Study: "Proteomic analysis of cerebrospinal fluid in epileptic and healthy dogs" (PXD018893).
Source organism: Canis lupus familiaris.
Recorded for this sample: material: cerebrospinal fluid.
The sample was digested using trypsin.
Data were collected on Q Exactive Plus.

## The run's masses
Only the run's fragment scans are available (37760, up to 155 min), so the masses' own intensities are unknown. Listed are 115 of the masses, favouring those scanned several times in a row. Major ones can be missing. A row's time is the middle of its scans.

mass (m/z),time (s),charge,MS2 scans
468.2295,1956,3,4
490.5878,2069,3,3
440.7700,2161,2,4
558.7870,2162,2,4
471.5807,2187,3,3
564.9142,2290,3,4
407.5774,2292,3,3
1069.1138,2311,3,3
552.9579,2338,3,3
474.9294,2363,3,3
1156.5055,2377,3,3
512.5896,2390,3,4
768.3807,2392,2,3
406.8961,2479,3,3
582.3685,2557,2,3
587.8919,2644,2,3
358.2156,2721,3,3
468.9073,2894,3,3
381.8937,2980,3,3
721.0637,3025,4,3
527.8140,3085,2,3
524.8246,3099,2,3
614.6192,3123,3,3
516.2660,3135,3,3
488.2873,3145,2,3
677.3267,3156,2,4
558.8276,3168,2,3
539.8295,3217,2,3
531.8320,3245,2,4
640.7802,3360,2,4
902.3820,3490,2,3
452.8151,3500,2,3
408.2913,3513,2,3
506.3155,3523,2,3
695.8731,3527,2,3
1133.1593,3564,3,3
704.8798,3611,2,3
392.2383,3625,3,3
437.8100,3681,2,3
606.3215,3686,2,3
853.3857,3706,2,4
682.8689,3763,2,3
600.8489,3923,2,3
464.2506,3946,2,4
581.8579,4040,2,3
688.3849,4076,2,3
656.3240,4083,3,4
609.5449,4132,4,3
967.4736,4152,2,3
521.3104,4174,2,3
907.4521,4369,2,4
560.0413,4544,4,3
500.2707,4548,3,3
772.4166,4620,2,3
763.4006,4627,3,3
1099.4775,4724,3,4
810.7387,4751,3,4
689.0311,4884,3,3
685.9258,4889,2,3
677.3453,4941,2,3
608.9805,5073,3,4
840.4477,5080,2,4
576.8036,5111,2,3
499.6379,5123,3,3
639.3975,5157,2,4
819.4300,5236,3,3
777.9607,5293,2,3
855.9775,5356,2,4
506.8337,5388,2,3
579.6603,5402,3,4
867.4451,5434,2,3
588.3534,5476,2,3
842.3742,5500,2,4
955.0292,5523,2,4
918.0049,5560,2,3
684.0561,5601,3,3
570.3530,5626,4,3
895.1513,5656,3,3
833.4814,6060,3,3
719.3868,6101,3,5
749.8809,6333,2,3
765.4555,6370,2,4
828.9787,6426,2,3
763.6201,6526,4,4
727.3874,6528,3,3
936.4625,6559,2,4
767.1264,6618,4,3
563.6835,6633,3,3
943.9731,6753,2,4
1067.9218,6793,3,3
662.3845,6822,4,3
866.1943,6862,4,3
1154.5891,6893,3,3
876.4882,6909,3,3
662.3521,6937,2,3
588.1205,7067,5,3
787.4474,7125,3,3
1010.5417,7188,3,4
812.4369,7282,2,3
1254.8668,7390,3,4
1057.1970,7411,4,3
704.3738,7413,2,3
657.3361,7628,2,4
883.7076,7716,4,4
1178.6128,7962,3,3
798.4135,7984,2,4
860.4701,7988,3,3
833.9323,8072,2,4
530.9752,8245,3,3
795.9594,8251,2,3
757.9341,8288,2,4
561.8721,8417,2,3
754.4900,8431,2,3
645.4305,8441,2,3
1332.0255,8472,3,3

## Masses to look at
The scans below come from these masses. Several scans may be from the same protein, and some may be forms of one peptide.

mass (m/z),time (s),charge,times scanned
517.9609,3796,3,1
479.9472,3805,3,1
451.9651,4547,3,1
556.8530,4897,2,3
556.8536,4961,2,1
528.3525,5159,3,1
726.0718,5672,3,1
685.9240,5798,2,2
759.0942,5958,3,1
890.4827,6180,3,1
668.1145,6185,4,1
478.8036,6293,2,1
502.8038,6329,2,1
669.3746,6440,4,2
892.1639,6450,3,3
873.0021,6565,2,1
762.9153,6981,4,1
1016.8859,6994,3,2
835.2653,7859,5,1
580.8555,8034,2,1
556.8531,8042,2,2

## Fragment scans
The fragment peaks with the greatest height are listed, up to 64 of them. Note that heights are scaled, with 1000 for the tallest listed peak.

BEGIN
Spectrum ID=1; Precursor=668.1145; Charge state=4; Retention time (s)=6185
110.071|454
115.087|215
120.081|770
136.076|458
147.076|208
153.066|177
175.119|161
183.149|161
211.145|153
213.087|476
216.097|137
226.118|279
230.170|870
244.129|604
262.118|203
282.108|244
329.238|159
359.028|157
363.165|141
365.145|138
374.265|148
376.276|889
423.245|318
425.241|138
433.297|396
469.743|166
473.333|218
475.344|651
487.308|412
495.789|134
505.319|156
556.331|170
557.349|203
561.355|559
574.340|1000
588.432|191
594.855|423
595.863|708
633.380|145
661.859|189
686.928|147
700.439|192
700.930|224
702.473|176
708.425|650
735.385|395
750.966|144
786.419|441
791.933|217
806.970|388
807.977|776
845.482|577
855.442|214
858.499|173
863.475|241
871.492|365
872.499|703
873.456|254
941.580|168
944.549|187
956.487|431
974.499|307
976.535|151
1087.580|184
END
Peak annotations: y1 +K[+229.1629] at 376.276, y2 +G at 433.297, y3 +Q at 561.355, y4 +F at 708.425, y5 +H at 845.482, y5²⁺ at 423.245, y6 +V at 944.549, y9²⁺ +NTY at 661.859, y10²⁺ +F at 735.385, y11²⁺ +L at 791.933, b3 +[+229.1629]-SGI at 487.308, b4 +S at 574.340, b6 +PD at 786.419, b7 +S at 873.456, b8 +T at 974.499, b9 +L at 1087.580, b4-H2O at 556.331, b7-H2O at 855.442, b8-H2O at 956.487, int(PD) at 213.087, int(NT) at 216.097, int(FN) at 262.118, int(FNT) at 363.165, imm. H at 110.071, imm. F at 120.081, imm. Y at 136.076, whole tag at 230.170
Best match: [+229.1629]-SGISPDSTLLFNTYVHFQGK[+229.1629] (prob. 0.99)
From: Angiotensinogen (AGT, A0A8C0NFU3)

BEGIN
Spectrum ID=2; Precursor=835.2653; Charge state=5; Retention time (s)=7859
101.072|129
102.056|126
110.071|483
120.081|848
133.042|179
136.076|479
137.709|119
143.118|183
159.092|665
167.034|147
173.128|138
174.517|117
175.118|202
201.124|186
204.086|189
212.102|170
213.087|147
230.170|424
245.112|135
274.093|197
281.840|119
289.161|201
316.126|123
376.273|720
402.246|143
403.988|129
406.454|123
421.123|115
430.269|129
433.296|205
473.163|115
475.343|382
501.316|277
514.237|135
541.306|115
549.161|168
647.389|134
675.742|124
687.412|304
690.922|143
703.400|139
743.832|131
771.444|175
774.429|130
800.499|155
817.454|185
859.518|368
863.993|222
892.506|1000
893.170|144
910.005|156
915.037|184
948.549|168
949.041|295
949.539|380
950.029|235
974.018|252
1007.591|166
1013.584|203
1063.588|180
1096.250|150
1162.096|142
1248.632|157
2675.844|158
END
Peak annotations: y1 +K[+229.1629] at 376.273, y2 +V at 475.343, y5 +PTW at 859.518, y5²⁺ at 430.269, y14²⁺ at 974.018, b5 at 774.429, b13²⁺ at 863.993, b14²⁺ +G at 892.506, b15²⁺ +L at 949.041, b17²⁺ +QT at 1063.588, int(LS-CO) at 173.128, int(LS) at 201.124, int(TFQH) at 514.237, imm. Q at 101.072, imm. E at 102.056, imm. H at 110.071, imm. F at 120.081, imm. C(cam) at 133.042, imm. W at 159.092, whole tag at 230.170, b15²⁺ isotope at 949.539
Best match: [+229.1629]-SAC[+57.0215]LLLVRPLSTWGLQTVEALTFQHNFPTWVK[+229.1629] via the M+1 peak (prob. 0.85)
From: Angiotensinogen (AGT, A0A8C0NFU3)

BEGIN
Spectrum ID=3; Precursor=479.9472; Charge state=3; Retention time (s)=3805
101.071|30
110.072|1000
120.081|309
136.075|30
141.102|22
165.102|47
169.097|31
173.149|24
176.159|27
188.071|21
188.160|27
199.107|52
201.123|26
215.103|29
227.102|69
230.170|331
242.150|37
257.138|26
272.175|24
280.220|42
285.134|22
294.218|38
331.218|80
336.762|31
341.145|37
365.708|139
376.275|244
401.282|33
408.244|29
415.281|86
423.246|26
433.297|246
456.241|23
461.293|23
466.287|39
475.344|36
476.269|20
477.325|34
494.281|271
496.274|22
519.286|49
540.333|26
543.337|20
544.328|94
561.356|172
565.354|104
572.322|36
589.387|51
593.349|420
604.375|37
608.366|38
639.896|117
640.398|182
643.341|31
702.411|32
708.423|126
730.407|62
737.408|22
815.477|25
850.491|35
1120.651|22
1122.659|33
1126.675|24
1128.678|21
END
Compared with scan 1, the neutral mass is about 1231.61 Da lighter. Shared peaks include scan 1's y1, y2, y3, y4 and y5²⁺.
Peak annotations: y1 +K[+229.1629] at 376.275, y2 +G at 433.297, y3 +Q at 561.356, y4 +F at 708.423, y5²⁺ +H at 423.246, b1 +[+229.1629]-T at 331.218, b2 +Y at 494.281, b3 +V at 593.349, b4 +H at 730.407, b4²⁺ at 365.708, y3-NH3 at 544.328, b2-H2O at 476.269, a2 at 466.287, a3 at 565.354, a4 at 702.411, int(HF-CO) at 257.138, int(HF) at 285.134, imm. Q at 101.071, imm. H at 110.072, imm. F at 120.081, imm. Y at 136.075, whole tag at 230.170
Best match: [+229.1629]-TYVHFQGK[+229.1629] (prob. 0.99)
From: Angiotensinogen (AGT, A0A8C0NFU3)

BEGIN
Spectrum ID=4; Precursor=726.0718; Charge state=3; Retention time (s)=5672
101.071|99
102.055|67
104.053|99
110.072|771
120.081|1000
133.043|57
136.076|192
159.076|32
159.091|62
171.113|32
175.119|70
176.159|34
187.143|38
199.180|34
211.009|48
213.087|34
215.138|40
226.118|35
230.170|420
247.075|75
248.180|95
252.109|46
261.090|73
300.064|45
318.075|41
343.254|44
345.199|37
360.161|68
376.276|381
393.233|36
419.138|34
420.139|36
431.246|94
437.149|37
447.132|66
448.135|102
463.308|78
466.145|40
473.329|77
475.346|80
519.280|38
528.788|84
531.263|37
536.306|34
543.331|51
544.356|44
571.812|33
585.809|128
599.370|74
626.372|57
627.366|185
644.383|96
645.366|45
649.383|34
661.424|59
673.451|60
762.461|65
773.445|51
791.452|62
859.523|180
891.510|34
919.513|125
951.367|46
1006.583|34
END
Peak annotations: y1 +K[+229.1629] at 376.276, y2 +V at 475.346, y3 +W at 661.424, y4 +T at 762.461, y5 +P at 859.523, y6 +F at 1006.583, b3 +[+229.1629]-EAL at 543.331, b4 +T at 644.383, b5 +F at 791.452, b6 +Q at 919.513, b7²⁺ +H at 528.788, b8²⁺ +N at 585.809, b4-H2O at 626.372, b5-H2O at 773.445, a6 at 891.510, int(LT-CO) at 187.143, int(LT) at 215.138, int(HN) at 252.109, imm. Q at 101.071, imm. E at 102.055, imm. H at 110.072, imm. F at 120.081, imm. W at 159.091, whole tag at 230.170
Best match: [+229.1629]-EALTFQHNFPTWVK[+229.1629] (prob. 0.99)
From: Angiotensinogen (AGT, A0A8C0NFU3)

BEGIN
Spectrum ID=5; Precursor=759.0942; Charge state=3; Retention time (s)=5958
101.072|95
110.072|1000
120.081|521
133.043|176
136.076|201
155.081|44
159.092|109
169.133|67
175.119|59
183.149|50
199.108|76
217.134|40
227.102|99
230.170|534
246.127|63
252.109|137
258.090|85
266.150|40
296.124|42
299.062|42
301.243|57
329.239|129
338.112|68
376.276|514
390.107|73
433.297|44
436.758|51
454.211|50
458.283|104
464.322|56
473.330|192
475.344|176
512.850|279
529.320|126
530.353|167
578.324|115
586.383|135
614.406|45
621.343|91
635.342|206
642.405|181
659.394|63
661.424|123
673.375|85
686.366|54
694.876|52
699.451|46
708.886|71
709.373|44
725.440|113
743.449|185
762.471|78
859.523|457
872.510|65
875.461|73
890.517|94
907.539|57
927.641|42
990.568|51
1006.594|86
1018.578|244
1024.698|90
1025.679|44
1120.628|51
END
Compared with scan 4, the neutral mass is about 99.07 Da heavier. The peaks in common include that scan's y1, y2, y3, y4, y5 and y6. Moved by the same mass, divided by the ion's charge: that scan's b3 to 642.405 (b4 here), b4 to 743.449 (b5 here), b5 to 890.517 (b6 here), b6 to 1018.578 (b7 here), b7²⁺ to 578.324 (b8²⁺ here).
Peak annotations: y1 +K[+229.1629] at 376.276, y2 +V at 475.344, y3 +W at 661.424, y4 +T at 762.471, y5 +P at 859.523, y6 +F at 1006.594, y7 +N at 1120.628, b1 +[+229.1629]-V at 329.239, b2 +E at 458.283, b3 +A at 529.320, b4 +L at 642.405, b5 +T at 743.449, b6 +F at 890.517, b7 +Q at 1018.578, b8²⁺ +H at 578.324, b9²⁺ +N at 635.342, b10²⁺ +F at 708.886, b5-H2O at 725.440, b6-H2O at 872.510, a1 at 301.243, a4 at 614.406, int(PT) at 199.108, int(HN) at 252.109, imm. Q at 101.072, imm. H at 110.072, imm. F at 120.081, imm. W at 159.092, whole tag at 230.170
Best match: [+229.1629]-VEALTFQHNFPTWVK[+229.1629] (prob. 0.99)
From: Angiotensinogen (AGT, A0A8C0NFU3)

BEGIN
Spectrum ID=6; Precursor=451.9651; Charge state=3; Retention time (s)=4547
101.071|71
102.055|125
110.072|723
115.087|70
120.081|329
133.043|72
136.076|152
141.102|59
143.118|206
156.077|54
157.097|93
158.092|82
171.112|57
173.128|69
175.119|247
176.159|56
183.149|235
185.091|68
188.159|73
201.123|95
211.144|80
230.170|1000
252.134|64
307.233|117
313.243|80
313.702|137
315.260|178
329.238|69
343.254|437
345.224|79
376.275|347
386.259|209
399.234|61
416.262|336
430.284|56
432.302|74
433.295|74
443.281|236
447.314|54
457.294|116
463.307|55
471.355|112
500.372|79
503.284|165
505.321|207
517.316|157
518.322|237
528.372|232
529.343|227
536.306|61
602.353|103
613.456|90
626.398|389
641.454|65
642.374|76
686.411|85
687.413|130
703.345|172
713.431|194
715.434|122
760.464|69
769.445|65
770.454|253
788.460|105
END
Peak annotations: y1 +R at 175.119, y3 +GL at 345.224, y4 +A at 416.262, y5 +L at 529.343, y6 +P at 626.398, y6²⁺ at 313.702, y7 +S at 713.431, b2 +LK[+229.1629] at 471.355, b3 +G at 528.372, b4 +L at 641.454, y1-NH3 at 158.092, y4-NH3 at 399.234, a3 at 500.372, a4 at 613.456, whole tag at 230.170
Best match: LK[+229.1629]GLSPLAGLR (prob. 0.99)
From: Angiotensinogen (AGT, A0A8C0NFU3)

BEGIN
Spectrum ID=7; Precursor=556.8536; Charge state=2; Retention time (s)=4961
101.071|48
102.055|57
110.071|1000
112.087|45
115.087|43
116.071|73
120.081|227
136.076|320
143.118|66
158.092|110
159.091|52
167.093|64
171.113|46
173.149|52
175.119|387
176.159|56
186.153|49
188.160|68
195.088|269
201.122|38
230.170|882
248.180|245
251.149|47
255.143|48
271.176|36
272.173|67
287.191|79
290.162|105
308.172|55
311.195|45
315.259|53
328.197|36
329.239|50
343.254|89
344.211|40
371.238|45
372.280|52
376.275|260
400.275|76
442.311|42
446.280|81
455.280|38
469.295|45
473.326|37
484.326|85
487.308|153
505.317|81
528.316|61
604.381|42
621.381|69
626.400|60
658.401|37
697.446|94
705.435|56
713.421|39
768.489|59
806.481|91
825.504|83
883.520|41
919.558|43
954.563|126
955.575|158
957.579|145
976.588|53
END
Relative to scan 6, this peptide measures about 241.18 Da lighter. The peaks in common include that scan's y1, y6 and y7. Shifted by that mass: scan 6's b3 to 287.191 (b1 here), b4 to 400.275 (b2 here).
Peak annotations: y1 +R at 175.119, y6 at 626.400, y7 +S at 713.421, b1 +[+229.1629]-G at 287.191, b2 +L at 400.275, b3 +S at 487.308, b5 +PL at 697.446, b6 +A at 768.489, b7 +G at 825.504, y1-NH3 at 158.092, y2-NH3 at 271.176, y3-NH3 at 328.197, b3-H2O at 469.295, a2 at 372.280, imm. R-NH3 at 112.087, whole tag at 230.170
Best match: [+229.1629]-GLSPLAGLR (prob. 0.99)
From: Angiotensinogen (AGT, A0A8C0NFU3)

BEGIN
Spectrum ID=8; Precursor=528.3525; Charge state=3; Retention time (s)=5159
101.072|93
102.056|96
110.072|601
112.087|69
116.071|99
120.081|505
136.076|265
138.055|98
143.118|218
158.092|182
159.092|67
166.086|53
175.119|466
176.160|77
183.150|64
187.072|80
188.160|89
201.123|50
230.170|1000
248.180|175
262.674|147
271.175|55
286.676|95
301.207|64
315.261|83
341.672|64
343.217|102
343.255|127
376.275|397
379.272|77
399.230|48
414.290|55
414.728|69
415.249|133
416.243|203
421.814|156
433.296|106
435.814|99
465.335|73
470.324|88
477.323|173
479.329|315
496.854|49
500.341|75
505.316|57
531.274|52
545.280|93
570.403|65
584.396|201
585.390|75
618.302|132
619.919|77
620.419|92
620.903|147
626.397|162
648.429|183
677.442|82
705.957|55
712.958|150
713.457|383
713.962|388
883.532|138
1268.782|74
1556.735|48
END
Peak annotations: y1 +R at 175.119, y6 at 626.397, y9 +GLS at 883.532, y10²⁺ +K[+229.1629] at 620.903, b1 +[+229.1629]-L at 343.255, b3²⁺ +K[+229.1629]G at 379.272, b4²⁺ +L at 435.814, b5²⁺ +S at 479.329, b7²⁺ +PL at 584.396, b8²⁺ +A at 619.919, b9²⁺ +G at 648.429, y1-NH3 at 158.092, y2-NH3 at 271.175, y4-NH3 at 399.230, b5-H2O²⁺ at 470.324, a1 at 315.261, imm. R-NH3 at 112.087, whole tag at 230.170, b8²⁺ isotope at 620.419
Best match: [+229.1629]-LK[+229.1629]GLSPLAGLR (prob. 0.99)
From: Angiotensinogen (AGT, A0A8C0NFU3)

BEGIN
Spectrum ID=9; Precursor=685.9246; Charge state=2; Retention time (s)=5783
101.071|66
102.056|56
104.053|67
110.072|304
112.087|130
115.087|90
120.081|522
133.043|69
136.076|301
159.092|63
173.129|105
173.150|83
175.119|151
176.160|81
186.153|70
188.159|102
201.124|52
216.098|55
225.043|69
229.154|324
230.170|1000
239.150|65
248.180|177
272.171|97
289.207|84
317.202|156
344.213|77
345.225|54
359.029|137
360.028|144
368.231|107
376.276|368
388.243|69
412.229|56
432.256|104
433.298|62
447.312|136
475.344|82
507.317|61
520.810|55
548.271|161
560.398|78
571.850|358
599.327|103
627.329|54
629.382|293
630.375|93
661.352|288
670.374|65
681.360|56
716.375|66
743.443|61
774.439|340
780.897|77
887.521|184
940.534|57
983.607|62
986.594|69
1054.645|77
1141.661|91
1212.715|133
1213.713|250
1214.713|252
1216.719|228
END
Peak annotations: y2 +PL at 229.154, y8 at 983.607, y9 +A at 1054.645, b1 +[+229.1629]-S at 317.202, b2 +A at 388.243, b3 +C[+57.0215] at 548.271, b4 +L at 661.352, b5 +L at 774.439, b6 +L at 887.521, b7 +V at 986.594, b8²⁺ +R at 571.850, y3-NH3 at 368.231, a1 at 289.207, imm. R-NH3 at 112.087, imm. C(cam) at 133.043, whole tag at 230.170
Best match: [+229.1629]-SAC[+57.0215]LLLVRPL (prob. 0.99)
From: Angiotensinogen (AGT, A0A8C0NFU3)

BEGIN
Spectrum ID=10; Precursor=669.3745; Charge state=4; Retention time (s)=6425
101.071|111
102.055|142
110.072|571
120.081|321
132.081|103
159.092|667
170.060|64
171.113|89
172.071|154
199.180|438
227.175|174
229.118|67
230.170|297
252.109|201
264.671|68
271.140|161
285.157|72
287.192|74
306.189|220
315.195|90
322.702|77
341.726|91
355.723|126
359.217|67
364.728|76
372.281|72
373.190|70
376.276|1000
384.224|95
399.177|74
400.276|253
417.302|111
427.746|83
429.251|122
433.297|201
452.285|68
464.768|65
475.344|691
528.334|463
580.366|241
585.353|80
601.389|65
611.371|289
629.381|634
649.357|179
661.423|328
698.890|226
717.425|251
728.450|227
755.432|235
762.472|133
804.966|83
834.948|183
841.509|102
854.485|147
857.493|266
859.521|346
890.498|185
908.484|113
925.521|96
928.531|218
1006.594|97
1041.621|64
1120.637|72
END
Compared with scan 5, this peptide measures about 399.21 Da heavier. Recurring here: that scan's y1, y2, y3, y4, y5, y6 and y7. Shifted by that mass, divided by the ion's charge: that scan's b1 to 728.450 (b5 here), b2 to 857.493 (b6 here), b3 to 928.531 (b7 here), b4 to 1041.621 (b8 here), b9²⁺ to 834.948 (b13²⁺ here).
Peak annotations: y1 +K[+229.1629] at 376.276, y2 +V at 475.344, y3 +W at 661.423, y4 +T at 762.472, y5 +P at 859.521, y6 +F at 1006.594, y7 +N at 1120.637, b1 +[+229.1629]-G at 287.192, b2 +L at 400.276, b3 +Q at 528.334, b4 +T at 629.381, b5 +V at 728.450, b6 +E at 857.493, b7 +A at 928.531, b8 +L at 1041.621, b13²⁺ at 834.948, b14²⁺ +F at 908.484, y3-NH3²⁺ at 322.702, y5-H2O at 841.509, b4-H2O at 611.371, a2 at 372.281, a4 at 601.389, int(VE) at 229.118, int(HN) at 252.109, int(HNF) at 399.177, imm. Q at 101.071, imm. E at 102.055, imm. H at 110.072, imm. F at 120.081, imm. W at 159.092, whole tag at 230.170
Best match: [+229.1629]-GLQTVEALTFQHNFPTWVK[+229.1629] (prob. 0.99)
From: Angiotensinogen (AGT, A0A8C0NFU3)

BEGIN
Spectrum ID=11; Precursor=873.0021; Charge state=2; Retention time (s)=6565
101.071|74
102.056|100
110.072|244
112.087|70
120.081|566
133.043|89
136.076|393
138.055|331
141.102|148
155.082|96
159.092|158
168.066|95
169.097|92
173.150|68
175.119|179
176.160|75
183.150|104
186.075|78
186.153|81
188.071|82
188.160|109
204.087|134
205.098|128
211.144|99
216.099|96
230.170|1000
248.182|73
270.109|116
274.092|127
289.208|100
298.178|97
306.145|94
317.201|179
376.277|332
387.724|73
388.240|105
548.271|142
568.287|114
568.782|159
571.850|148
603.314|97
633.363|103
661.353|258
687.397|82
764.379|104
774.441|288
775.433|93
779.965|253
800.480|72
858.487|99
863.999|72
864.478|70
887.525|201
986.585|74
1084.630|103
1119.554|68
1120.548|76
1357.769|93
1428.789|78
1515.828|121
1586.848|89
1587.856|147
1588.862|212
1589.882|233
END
Relative to scan 9, this peptide measures about 374.15 Da heavier. The peaks in common include that scan's b1, b2, b3, b4, b5, b6, b7 and b8²⁺. Moved by the same mass: scan 9's y2 to 603.314 (y5 here), y8 to 1357.769 (y11 here), y9 to 1428.789 (y12 here).
Peak annotations: y1 +W at 205.098, y2 +T at 306.145, y5 +PLS at 603.314, y7 +VR at 858.487, y11 at 1357.769, y12 +A at 1428.789, b1 +[+229.1629]-S at 317.201, b2 +A at 388.240, b3 +C[+57.0215] at 548.271, b4 +L at 661.353, b5 +L at 774.441, b6 +L at 887.525, b7 +V at 986.585, b8²⁺ +R at 571.850, a1 at 289.208, a4 at 633.363, precursor-H2O²⁺ at 863.999, precursor-NH3²⁺ at 864.478, int(PLS) at 298.178, imm. R-NH3 at 112.087, imm. C(cam) at 133.043, imm. W at 159.092, whole tag at 230.170
Best match: [+229.1629]-SAC[+57.0215]LLLVRPLSTW (prob. 0.99)
From: Angiotensinogen (AGT, A0A8C0NFU3)

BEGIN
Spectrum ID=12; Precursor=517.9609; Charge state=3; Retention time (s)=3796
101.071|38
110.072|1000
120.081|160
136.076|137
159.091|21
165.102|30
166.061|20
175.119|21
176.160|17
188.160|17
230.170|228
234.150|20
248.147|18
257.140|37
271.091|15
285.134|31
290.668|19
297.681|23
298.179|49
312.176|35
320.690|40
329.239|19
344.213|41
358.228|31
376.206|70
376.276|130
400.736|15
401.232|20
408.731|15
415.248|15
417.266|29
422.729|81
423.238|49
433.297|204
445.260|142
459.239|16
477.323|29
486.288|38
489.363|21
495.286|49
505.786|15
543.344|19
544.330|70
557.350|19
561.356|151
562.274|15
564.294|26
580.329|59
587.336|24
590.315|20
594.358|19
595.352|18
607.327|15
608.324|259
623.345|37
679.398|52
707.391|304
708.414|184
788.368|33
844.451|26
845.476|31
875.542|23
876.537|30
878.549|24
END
Relative to scan 3, this peptide measures about 114.04 Da heavier. Shared peaks include scan 3's y1, y2 and y3. Shifted by that mass, divided by the ion's charge: that scan's b1 to 445.260 (b2 here), b2 to 608.324 (b3 here), b3 to 707.391 (b4 here), b4 to 844.451 (b5 here), b4²⁺ to 422.729 (b5²⁺ here).
Peak annotations: y1 +K[+229.1629] at 376.276, y2 +G at 433.297, y3 +Q at 561.356, y5 +HF at 845.476, b1 +[+229.1629]-N at 344.213, b2 +T at 445.260, b3 +Y at 608.324, b4 +V at 707.391, b5 +H at 844.451, b5²⁺ at 422.729, y3-H2O at 543.344, y3-NH3 at 544.330, b3-H2O at 590.315, a2 at 417.266, a3 at 580.329, a4 at 679.398, int(HF-CO) at 257.140, int(HF) at 285.134, imm. Q at 101.071, imm. H at 110.072, imm. F at 120.081, imm. Y at 136.076, whole tag at 230.170
Best match: [+229.1629]-NTYVHFQGK[+229.1629] (prob. 0.99)
From: Angiotensinogen (AGT, A0A8C0NFU3)

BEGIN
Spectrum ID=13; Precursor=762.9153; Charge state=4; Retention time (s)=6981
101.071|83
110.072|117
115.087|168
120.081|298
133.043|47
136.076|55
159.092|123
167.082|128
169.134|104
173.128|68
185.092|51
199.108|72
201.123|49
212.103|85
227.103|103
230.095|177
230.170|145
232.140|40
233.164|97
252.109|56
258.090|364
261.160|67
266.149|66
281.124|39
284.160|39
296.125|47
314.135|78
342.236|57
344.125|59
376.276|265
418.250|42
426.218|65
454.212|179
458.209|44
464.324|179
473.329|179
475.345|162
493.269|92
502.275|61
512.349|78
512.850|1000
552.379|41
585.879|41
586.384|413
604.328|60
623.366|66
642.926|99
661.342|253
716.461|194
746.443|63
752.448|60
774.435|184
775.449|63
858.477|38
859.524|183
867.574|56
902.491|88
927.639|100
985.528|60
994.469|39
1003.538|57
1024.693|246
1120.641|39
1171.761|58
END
Against scan 10, this peptide measures about 374.16 Da heavier. Shared peaks include that scan's y1, y2, y5 and y7. Moved by the same mass: scan 10's b2 to 774.435 (b5 here), b3 to 902.491 (b6 here), b4 to 1003.538 (b7 here).
Peak annotations: y1 +K[+229.1629] at 376.276, y2 +V at 475.345, y5 +PTW at 859.524, y7 +NF at 1120.641, b2 +[+229.1629]-ST at 418.250, b3 +W at 604.328, b5 +GL at 774.435, b6 +Q at 902.491, b7 +T at 1003.538, b7-H2O at 985.528, a5 at 746.443, imm. Q at 101.071, imm. H at 110.072, imm. F at 120.081, imm. W at 159.092, whole tag at 230.170
Best match: [+229.1629]-STWGLQTVEALTFQHNFPTWVK[+229.1629] (prob. 0.90)
From: Angiotensinogen (AGT, A0A8C0NFU3)

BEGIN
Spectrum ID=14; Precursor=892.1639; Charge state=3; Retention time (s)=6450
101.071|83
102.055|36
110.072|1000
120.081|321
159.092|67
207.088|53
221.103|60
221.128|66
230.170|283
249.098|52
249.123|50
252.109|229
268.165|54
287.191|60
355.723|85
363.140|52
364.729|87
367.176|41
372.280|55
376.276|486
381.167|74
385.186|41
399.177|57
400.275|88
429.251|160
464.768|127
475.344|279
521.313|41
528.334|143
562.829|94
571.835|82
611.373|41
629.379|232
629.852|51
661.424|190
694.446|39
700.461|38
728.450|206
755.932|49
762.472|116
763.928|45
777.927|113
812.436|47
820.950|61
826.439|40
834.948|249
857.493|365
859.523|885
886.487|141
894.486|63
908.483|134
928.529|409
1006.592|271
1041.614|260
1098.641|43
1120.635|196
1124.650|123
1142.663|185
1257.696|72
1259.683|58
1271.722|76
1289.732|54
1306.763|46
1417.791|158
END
Same neutral mass as scan 10, in a different charge state and at about the same time. Shared peaks include scan 10's b14²⁺, y1, y2, y3, y4, y5, y6 and y7.
Peak annotations: y1 +K[+229.1629] at 376.276, y2 +V at 475.344, y3 +W at 661.424, y4 +T at 762.472, y5 +P at 859.523, y6 +F at 1006.592, y7 +N at 1120.635, y8 +H at 1257.696, b1 +[+229.1629]-G at 287.191, b2 +L at 400.275, b3 +Q at 528.334, b4 +T at 629.379, b5 +V at 728.450, b6 +E at 857.493, b7 +A at 928.529, b8 +L at 1041.614, b9 +T at 1142.663, b10 +F at 1289.732, b11 +Q at 1417.791, b12²⁺ +H at 777.927, b13²⁺ +N at 834.948, b14²⁺ +F at 908.483, b4-H2O at 611.373, b9-H2O at 1124.650, b10-H2O at 1271.722, b13-NH3²⁺ at 826.439, a2 at 372.280, precursor-NH3³⁺ at 886.487, int(TF-CO) at 221.128, int(TF) at 249.123, int(HN) at 252.109, int(PTW-H2O) at 367.176, int(PTW) at 385.186, int(HNF) at 399.177, imm. Q at 101.071, imm. E at 102.055, imm. H at 110.072, imm. F at 120.081, imm. W at 159.092, whole tag at 230.170
Best match: [+229.1629]-GLQTVEALTFQHNFPTWVK[+229.1629] (prob. 0.99)
From: Angiotensinogen (AGT, A0A8C0NFU3)

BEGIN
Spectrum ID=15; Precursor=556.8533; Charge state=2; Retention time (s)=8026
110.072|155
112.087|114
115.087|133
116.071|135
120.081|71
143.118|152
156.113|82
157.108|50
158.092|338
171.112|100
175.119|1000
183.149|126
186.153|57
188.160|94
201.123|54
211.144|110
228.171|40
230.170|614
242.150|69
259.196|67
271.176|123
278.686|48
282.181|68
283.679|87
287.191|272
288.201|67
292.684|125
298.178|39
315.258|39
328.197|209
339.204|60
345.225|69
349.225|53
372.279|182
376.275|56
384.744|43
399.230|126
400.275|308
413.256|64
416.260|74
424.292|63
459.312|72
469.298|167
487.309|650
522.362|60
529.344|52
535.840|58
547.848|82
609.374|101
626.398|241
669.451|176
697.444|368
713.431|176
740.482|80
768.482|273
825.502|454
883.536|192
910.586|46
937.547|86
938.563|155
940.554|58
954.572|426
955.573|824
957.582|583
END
The same precursor as scan 7, but 51 min later. Shared peaks include scan 7's b2, b3, b5, b6, b7, y1, y6 and y7.
Peak annotations: y1 +R at 175.119, y2 +L at 288.201, y3 +G at 345.225, y4 +A at 416.260, y5 +L at 529.344, y6 +P at 626.398, y7 +S at 713.431, b1 +[+229.1629]-G at 287.191, b2 +L at 400.275, b3 +S at 487.309, b5 +PL at 697.444, b6 +A at 768.482, b7 +G at 825.502, y1-H2O at 157.108, y1-NH3 at 158.092, y2-NH3 at 271.176, y3-NH3 at 328.197, y6-NH3 at 609.374, b3-H2O at 469.298, a1 at 259.196, a2 at 372.279, a3 at 459.312, a5 at 669.451, a6 at 740.482, precursor-H2O²⁺ at 547.848, int(GL-CO) at 143.118, int(GL) at 171.112, int(PL-CO) at 183.149, int(LS) at 201.123, int(PL) at 211.144, int(LAG) at 242.150, int(PLA) at 282.181, int(LSP) at 298.178, int(PLAG) at 339.204, imm. R-NH3 at 112.087, whole tag at 230.170
Best match: [+229.1629]-GLSPLAGLR (prob. 0.99)
From: Angiotensinogen (AGT, A0A8C0NFU3)

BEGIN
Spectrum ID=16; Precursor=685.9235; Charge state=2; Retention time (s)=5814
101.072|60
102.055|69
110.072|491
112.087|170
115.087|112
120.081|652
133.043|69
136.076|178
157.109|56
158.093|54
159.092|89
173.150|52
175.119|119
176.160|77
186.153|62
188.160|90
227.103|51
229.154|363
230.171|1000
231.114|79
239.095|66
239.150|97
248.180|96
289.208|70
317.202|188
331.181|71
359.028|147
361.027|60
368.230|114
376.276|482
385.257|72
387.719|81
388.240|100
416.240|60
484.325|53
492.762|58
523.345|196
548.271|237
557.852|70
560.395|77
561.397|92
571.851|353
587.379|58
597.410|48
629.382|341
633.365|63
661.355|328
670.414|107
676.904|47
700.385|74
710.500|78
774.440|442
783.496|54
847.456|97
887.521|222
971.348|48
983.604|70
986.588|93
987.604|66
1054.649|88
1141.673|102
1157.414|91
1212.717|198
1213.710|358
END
The same precursor as scan 9. Recurring here: scan 9's b4, b5, b6, b7, b8²⁺, y2, y8 and y9.
Peak annotations: y2 +PL at 229.154, y3 +R at 385.257, y4 +V at 484.325, y5 +L at 597.410, y6 +L at 710.500, y8 +C[+57.0215]L at 983.604, y9 +A at 1054.649, b1 +[+229.1629]-S at 317.202, b2 +A at 388.240, b3 +C[+57.0215] at 548.271, b4 +L at 661.355, b5 +L at 774.440, b6 +L at 887.521, b7 +V at 986.588, b8²⁺ +R at 571.851, y3-NH3 at 368.230, a1 at 289.208, a4 at 633.365, imm. R-NH3 at 112.087, imm. C(cam) at 133.043, whole tag at 230.171
Best match: [+229.1629]-SAC[+57.0215]LLLVRPL (prob. 0.99)
From: Angiotensinogen (AGT, A0A8C0NFU3)

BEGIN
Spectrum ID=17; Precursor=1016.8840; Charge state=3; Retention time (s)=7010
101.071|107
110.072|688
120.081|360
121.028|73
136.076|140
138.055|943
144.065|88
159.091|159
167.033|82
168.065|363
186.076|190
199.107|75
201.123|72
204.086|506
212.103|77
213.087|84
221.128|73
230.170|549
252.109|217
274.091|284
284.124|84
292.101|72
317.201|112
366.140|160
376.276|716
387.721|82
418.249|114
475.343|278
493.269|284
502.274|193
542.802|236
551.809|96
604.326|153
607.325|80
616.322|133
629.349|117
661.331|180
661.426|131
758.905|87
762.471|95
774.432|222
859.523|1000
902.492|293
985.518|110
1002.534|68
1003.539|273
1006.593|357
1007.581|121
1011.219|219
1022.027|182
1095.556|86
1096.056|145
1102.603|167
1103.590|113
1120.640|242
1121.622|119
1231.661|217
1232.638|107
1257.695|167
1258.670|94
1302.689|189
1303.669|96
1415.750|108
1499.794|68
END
The same neutral mass as scan 13, in a different charge state and at about the same time. Recurring here: that scan's b3, b5, b6, b7, y1, y2, y5 and y7.
Peak annotations: y1 +K[+229.1629] at 376.276, y2 +V at 475.343, y3 +W at 661.426, y4 +T at 762.471, y5 +P at 859.523, y6 +F at 1006.593, y7 +N at 1120.640, y8 +H at 1257.695, y8²⁺ at 629.349, b1 +[+229.1629]-S at 317.201, b2 +T at 418.249, b3 +W at 604.326, b5 +GL at 774.432, b6 +Q at 902.492, b7 +T at 1003.539, b8 +V at 1102.603, b9 +E at 1231.661, b10 +A at 1302.689, b16²⁺ at 1022.027, b17²⁺ +F at 1095.556, y7-H2O²⁺ at 551.809, b7-H2O at 985.518, b12-NH3 at 1499.794, int(PT) at 199.107, int(TV) at 201.123, int(HN) at 252.109, imm. Q at 101.071, imm. H at 110.072, imm. F at 120.081, imm. W at 159.091, whole tag at 230.170, b17²⁺ isotope at 1096.056
Best match: [+229.1629]-STWGLQTVEALTFQHNFPTWVK[+229.1629] (prob. 0.99)
From: Angiotensinogen (AGT, A0A8C0NFU3)

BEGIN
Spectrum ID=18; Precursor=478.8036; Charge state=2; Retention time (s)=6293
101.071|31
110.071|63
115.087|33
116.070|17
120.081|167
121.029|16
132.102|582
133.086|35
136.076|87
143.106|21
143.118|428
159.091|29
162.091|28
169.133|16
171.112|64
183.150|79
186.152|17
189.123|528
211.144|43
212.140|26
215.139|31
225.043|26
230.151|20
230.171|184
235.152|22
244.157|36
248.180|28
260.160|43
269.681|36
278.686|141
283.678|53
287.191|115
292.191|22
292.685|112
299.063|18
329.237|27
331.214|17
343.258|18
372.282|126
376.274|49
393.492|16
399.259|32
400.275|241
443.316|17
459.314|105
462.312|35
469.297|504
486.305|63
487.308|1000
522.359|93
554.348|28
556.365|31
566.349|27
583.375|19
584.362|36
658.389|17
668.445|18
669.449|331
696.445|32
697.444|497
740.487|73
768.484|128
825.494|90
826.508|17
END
Against scan 15, this peptide measures about 156.10 Da lighter. Shared peaks include scan 15's b1, b2, b3, b5, b6 and b7. Moved by the same mass: that scan's y2 to 132.102 (y1 here), y3 to 189.123 (y2 here), y4 to 260.160 (y3 here).
Peak annotations: y1 +L at 132.102, y2 +G at 189.123, y3 +A at 260.160, b1 +[+229.1629]-G at 287.191, b2 +L at 400.275, b3 +S at 487.308, b4 +P at 584.362, b5 +L at 697.444, b6 +A at 768.484, b7 +G at 825.494, y2-H2O at 171.112, b3-H2O at 469.297, b4-H2O at 566.349, a2 at 372.282, a3 at 459.314, a4 at 556.365, a5 at 669.449, a6 at 740.487, int(PL-CO) at 183.150, int(PL) at 211.144, whole tag at 230.171
Best match: [+229.1629]-GLSPLAGL (prob. 0.99)
From: Angiotensinogen (AGT, A0A8C0NFU3)

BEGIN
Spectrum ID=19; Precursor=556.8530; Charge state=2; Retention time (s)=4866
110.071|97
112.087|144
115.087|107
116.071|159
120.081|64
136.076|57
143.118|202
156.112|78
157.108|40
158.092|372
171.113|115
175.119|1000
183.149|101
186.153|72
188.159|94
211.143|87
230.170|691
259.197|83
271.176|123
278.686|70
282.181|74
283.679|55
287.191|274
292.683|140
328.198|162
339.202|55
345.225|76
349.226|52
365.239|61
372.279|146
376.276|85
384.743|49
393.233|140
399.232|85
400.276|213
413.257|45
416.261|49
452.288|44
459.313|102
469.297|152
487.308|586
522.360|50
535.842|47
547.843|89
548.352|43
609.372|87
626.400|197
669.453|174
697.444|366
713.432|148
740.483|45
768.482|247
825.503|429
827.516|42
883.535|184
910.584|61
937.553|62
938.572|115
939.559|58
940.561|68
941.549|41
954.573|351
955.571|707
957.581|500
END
Same precursor as scan 15, but 53 min earlier. The peaks in common include that scan's b5, b6, b7, y1, y3, y4, y6 and y7.
Peak annotations: y1 +R at 175.119, y3 +GL at 345.225, y4 +A at 416.261, y6 +PL at 626.400, y7 +S at 713.432, b1 +[+229.1629]-G at 287.191, b2 +L at 400.276, b3 +S at 487.308, b5 +PL at 697.444, b6 +A at 768.482, b7 +G at 825.503, y1-H2O at 157.108, y1-NH3 at 158.092, y2-NH3 at 271.176, y3-NH3 at 328.198, y4-NH3 at 399.232, y6-NH3 at 609.372, b3-H2O at 469.297, a1 at 259.197, a2 at 372.279, a3 at 459.313, a5 at 669.453, a6 at 740.483, precursor-H2O²⁺ at 547.843, int(GL-CO) at 143.118, int(GL) at 171.113, int(PL-CO) at 183.149, int(PL) at 211.143, int(PLA) at 282.181, int(PLAG) at 339.202, int(PLAGL) at 452.288, imm. R-NH3 at 112.087, whole tag at 230.170
Best match: [+229.1629]-GLSPLAGLR (prob. 0.95)
From: Angiotensinogen (AGT, A0A8C0NFU3)

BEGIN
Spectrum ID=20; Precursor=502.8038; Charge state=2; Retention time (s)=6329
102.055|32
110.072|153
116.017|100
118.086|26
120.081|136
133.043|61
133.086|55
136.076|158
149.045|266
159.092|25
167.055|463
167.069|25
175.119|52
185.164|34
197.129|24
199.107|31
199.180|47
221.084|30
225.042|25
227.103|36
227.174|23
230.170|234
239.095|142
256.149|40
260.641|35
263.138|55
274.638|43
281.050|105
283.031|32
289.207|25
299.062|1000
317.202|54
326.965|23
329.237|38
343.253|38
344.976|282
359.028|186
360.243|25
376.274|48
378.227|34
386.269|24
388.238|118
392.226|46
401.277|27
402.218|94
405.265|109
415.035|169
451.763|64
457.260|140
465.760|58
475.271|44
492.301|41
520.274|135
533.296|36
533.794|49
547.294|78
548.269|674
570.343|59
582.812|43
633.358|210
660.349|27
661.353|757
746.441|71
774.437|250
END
Against scan 16, the neutral mass is about 366.24 Da lighter. Recurring here: scan 16's b1, b2, b3, b4 and b5. Moved by the same mass: scan 16's y4 to 118.086 (y1 here).
Peak annotations: y1 +V at 118.086, b1 +[+229.1629]-S at 317.202, b2 +A at 388.238, b3 +C[+57.0215] at 548.269, b4 +L at 661.353, b5 +L at 774.437, a1 at 289.207, a2 at 360.243, a3 at 520.274, a4 at 633.358, a5 at 746.441, imm. C(cam) at 133.043, whole tag at 230.170
Best match: [+229.1629]-SAC[+57.0215]LLLV (prob. 0.95)
From: Angiotensinogen (AGT, A0A8C0NFU3)

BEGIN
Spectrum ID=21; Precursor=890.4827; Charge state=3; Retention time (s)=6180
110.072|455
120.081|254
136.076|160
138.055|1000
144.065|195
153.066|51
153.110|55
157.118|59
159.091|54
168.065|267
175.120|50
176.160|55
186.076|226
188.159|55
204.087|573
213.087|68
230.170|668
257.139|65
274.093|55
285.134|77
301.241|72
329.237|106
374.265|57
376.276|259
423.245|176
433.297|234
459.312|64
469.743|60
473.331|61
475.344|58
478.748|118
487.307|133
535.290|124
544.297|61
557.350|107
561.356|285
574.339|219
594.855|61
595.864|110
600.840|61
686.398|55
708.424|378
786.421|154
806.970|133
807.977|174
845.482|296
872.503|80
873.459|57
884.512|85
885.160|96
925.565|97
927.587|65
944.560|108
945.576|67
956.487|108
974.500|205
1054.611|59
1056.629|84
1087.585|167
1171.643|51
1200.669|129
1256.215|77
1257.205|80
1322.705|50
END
The same neutral mass as scan 1, in a different charge state and at about the same time. Recurring here: that scan's b9, y1, y2, y3, y4, y5, y5²⁺ and y6.
Peak annotations: y1 +K[+229.1629] at 376.276, y2 +G at 433.297, y3 +Q at 561.356, y4 +F at 708.424, y5 +H at 845.482, y5²⁺ at 423.245, y6 +V at 944.560, y9 +NTY at 1322.705, b3 +[+229.1629]-SGI at 487.307, b4 +S at 574.339, b6 +PD at 786.421, b7 +S at 873.459, b8 +T at 974.500, b9 +L at 1087.585, b10 +L at 1200.669, b8-H2O at 956.487, a3 at 459.312, int(PD) at 213.087, int(HF-CO) at 257.139, int(HF) at 285.134, imm. H at 110.072, imm. F at 120.081, imm. Y at 136.076, whole tag at 230.170
Best match: [+229.1629]-SGISPDSTLLFNTYVHFQGK[+229.1629] (prob. 0.99)
From: Angiotensinogen (AGT, A0A8C0NFU3)

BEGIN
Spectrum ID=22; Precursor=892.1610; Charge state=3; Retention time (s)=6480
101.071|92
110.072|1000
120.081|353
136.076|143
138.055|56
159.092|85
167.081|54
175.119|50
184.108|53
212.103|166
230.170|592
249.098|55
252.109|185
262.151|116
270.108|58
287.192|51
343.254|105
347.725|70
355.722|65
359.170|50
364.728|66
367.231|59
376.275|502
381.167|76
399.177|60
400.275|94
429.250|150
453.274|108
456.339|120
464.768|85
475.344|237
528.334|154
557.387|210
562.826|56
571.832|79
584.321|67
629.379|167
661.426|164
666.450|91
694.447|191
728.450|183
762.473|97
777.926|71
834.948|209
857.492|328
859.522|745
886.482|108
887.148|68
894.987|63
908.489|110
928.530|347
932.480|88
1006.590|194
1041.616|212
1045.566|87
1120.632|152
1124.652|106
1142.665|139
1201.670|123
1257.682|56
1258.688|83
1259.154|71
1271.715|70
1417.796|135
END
The same neutral mass as scan 10, at another charge. Shared peaks include scan 10's b14²⁺, y1, y2, y3, y4, y5, y6 and y7.
Peak annotations: y1 +K[+229.1629] at 376.275, y2 +V at 475.344, y3 +W at 661.426, y4 +T at 762.473, y5 +P at 859.522, y6 +F at 1006.590, y7 +N at 1120.632, y8 +H at 1257.682, b1 +[+229.1629]-G at 287.192, b2 +L at 400.275, b3 +Q at 528.334, b4 +T at 629.379, b5 +V at 728.450, b6 +E at 857.492, b7 +A at 928.530, b8 +L at 1041.616, b9 +T at 1142.665, b11 +FQ at 1417.796, b12²⁺ +H at 777.926, b13²⁺ +N at 834.948, b14²⁺ +F at 908.489, b9-H2O at 1124.652, b10-H2O at 1271.715, precursor-NH3³⁺ at 886.482, int(HN) at 252.109, int(NFP) at 359.170, int(HNF) at 399.177, imm. Q at 101.071, imm. H at 110.072, imm. F at 120.081, imm. W at 159.092, whole tag at 230.170, y8 isotope at 1258.688
Best match: [+229.1629]-GLQTVEALTFQHNFPTWVK[+229.1629] (prob. 0.99)
From: Angiotensinogen (AGT, A0A8C0NFU3)

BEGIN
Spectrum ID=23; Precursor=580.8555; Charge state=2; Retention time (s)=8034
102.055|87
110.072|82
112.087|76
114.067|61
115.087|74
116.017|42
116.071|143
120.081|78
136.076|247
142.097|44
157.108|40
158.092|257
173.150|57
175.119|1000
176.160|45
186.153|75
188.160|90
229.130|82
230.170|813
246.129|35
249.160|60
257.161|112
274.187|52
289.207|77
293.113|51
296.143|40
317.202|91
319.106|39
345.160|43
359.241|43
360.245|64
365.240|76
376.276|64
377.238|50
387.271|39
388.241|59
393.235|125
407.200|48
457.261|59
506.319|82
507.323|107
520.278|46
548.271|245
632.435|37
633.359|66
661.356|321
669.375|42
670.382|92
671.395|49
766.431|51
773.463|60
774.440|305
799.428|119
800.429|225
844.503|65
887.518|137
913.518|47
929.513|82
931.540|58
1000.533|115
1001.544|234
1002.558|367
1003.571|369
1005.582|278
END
Compared with scan 20, the neutral mass is about 156.10 Da heavier. The peaks in common include scan 20's b1, b2, b3, b4 and b5. Shifted by that mass: that scan's y1 to 274.187 (y2 here).
Peak annotations: y1 +R at 175.119, y2 +V at 274.187, y3 +L at 387.271, y6 +C[+57.0215]LL at 773.463, y7 +A at 844.503, b1 +[+229.1629]-S at 317.202, b2 +A at 388.241, b3 +C[+57.0215] at 548.271, b4 +L at 661.356, b5 +L at 774.440, b6 +L at 887.518, y1-H2O at 157.108, y1-NH3 at 158.092, y2-NH3 at 257.161, a1 at 289.207, a2 at 360.245, a3 at 520.278, a4 at 633.359, int(AC[+57.0215]L) at 345.160, imm. R-NH3 at 112.087, whole tag at 230.170
Best match: [+229.1629]-SAC[+57.0215]LLLVR (prob. 0.99)
From: Angiotensinogen (AGT, A0A8C0NFU3)

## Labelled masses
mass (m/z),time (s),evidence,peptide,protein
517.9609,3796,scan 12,[+229.1629]-NTYVHFQGK[+229.1629],AGT
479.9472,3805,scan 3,[+229.1629]-TYVHFQGK[+229.1629],AGT
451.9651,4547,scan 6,LK[+229.1629]GLSPLAGLR,AGT
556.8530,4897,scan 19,[+229.1629]-GLSPLAGLR,AGT
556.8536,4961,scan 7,[+229.1629]-GLSPLAGLR,AGT
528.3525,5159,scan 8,[+229.1629]-LK[+229.1629]GLSPLAGLR,AGT
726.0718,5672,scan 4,[+229.1629]-EALTFQHNFPTWVK[+229.1629],AGT
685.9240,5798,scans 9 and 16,[+229.1629]-SAC[+57.0215]LLLVRPL,AGT
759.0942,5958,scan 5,[+229.1629]-VEALTFQHNFPTWVK[+229.1629],AGT
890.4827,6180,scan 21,[+229.1629]-SGISPDSTLLFNTYVHFQGK[+229.1629],AGT
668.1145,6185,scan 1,[+229.1629]-SGISPDSTLLFNTYVHFQGK[+229.1629],AGT
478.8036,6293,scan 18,[+229.1629]-GLSPLAGL,AGT
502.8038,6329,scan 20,[+229.1629]-SAC[+57.0215]LLLV,AGT
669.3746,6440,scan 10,[+229.1629]-GLQTVEALTFQHNFPTWVK[+229.1629],AGT
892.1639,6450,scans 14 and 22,[+229.1629]-GLQTVEALTFQHNFPTWVK[+229.1629],AGT
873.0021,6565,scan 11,[+229.1629]-SAC[+57.0215]LLLVRPLSTW,AGT
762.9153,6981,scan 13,[+229.1629]-STWGLQTVEALTFQHNFPTWVK[+229.1629],AGT
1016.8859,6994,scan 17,[+229.1629]-STWGLQTVEALTFQHNFPTWVK[+229.1629],AGT
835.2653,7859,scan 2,[+229.1629]-SAC[+57.0215]LLLVRPLSTWGLQTVEALTFQHNFPTWVK[+229.1629] via the M+1 peak,AGT
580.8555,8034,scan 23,[+229.1629]-SAC[+57.0215]LLLVR,AGT
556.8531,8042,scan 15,[+229.1629]-GLSPLAGLR,AGT

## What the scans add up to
- Scans 1, 2, 3, 4, 5, 6, 7, 8, 9, 10, 11, 12, 13, 14, 15, 16, 17, 18, 19, 20, 21, 22 and 23: 15 peptides of Angiotensinogen (AGT, A0A8C0NFU3). These scans cover residues 321-351 and 392-423 of its 539 residues.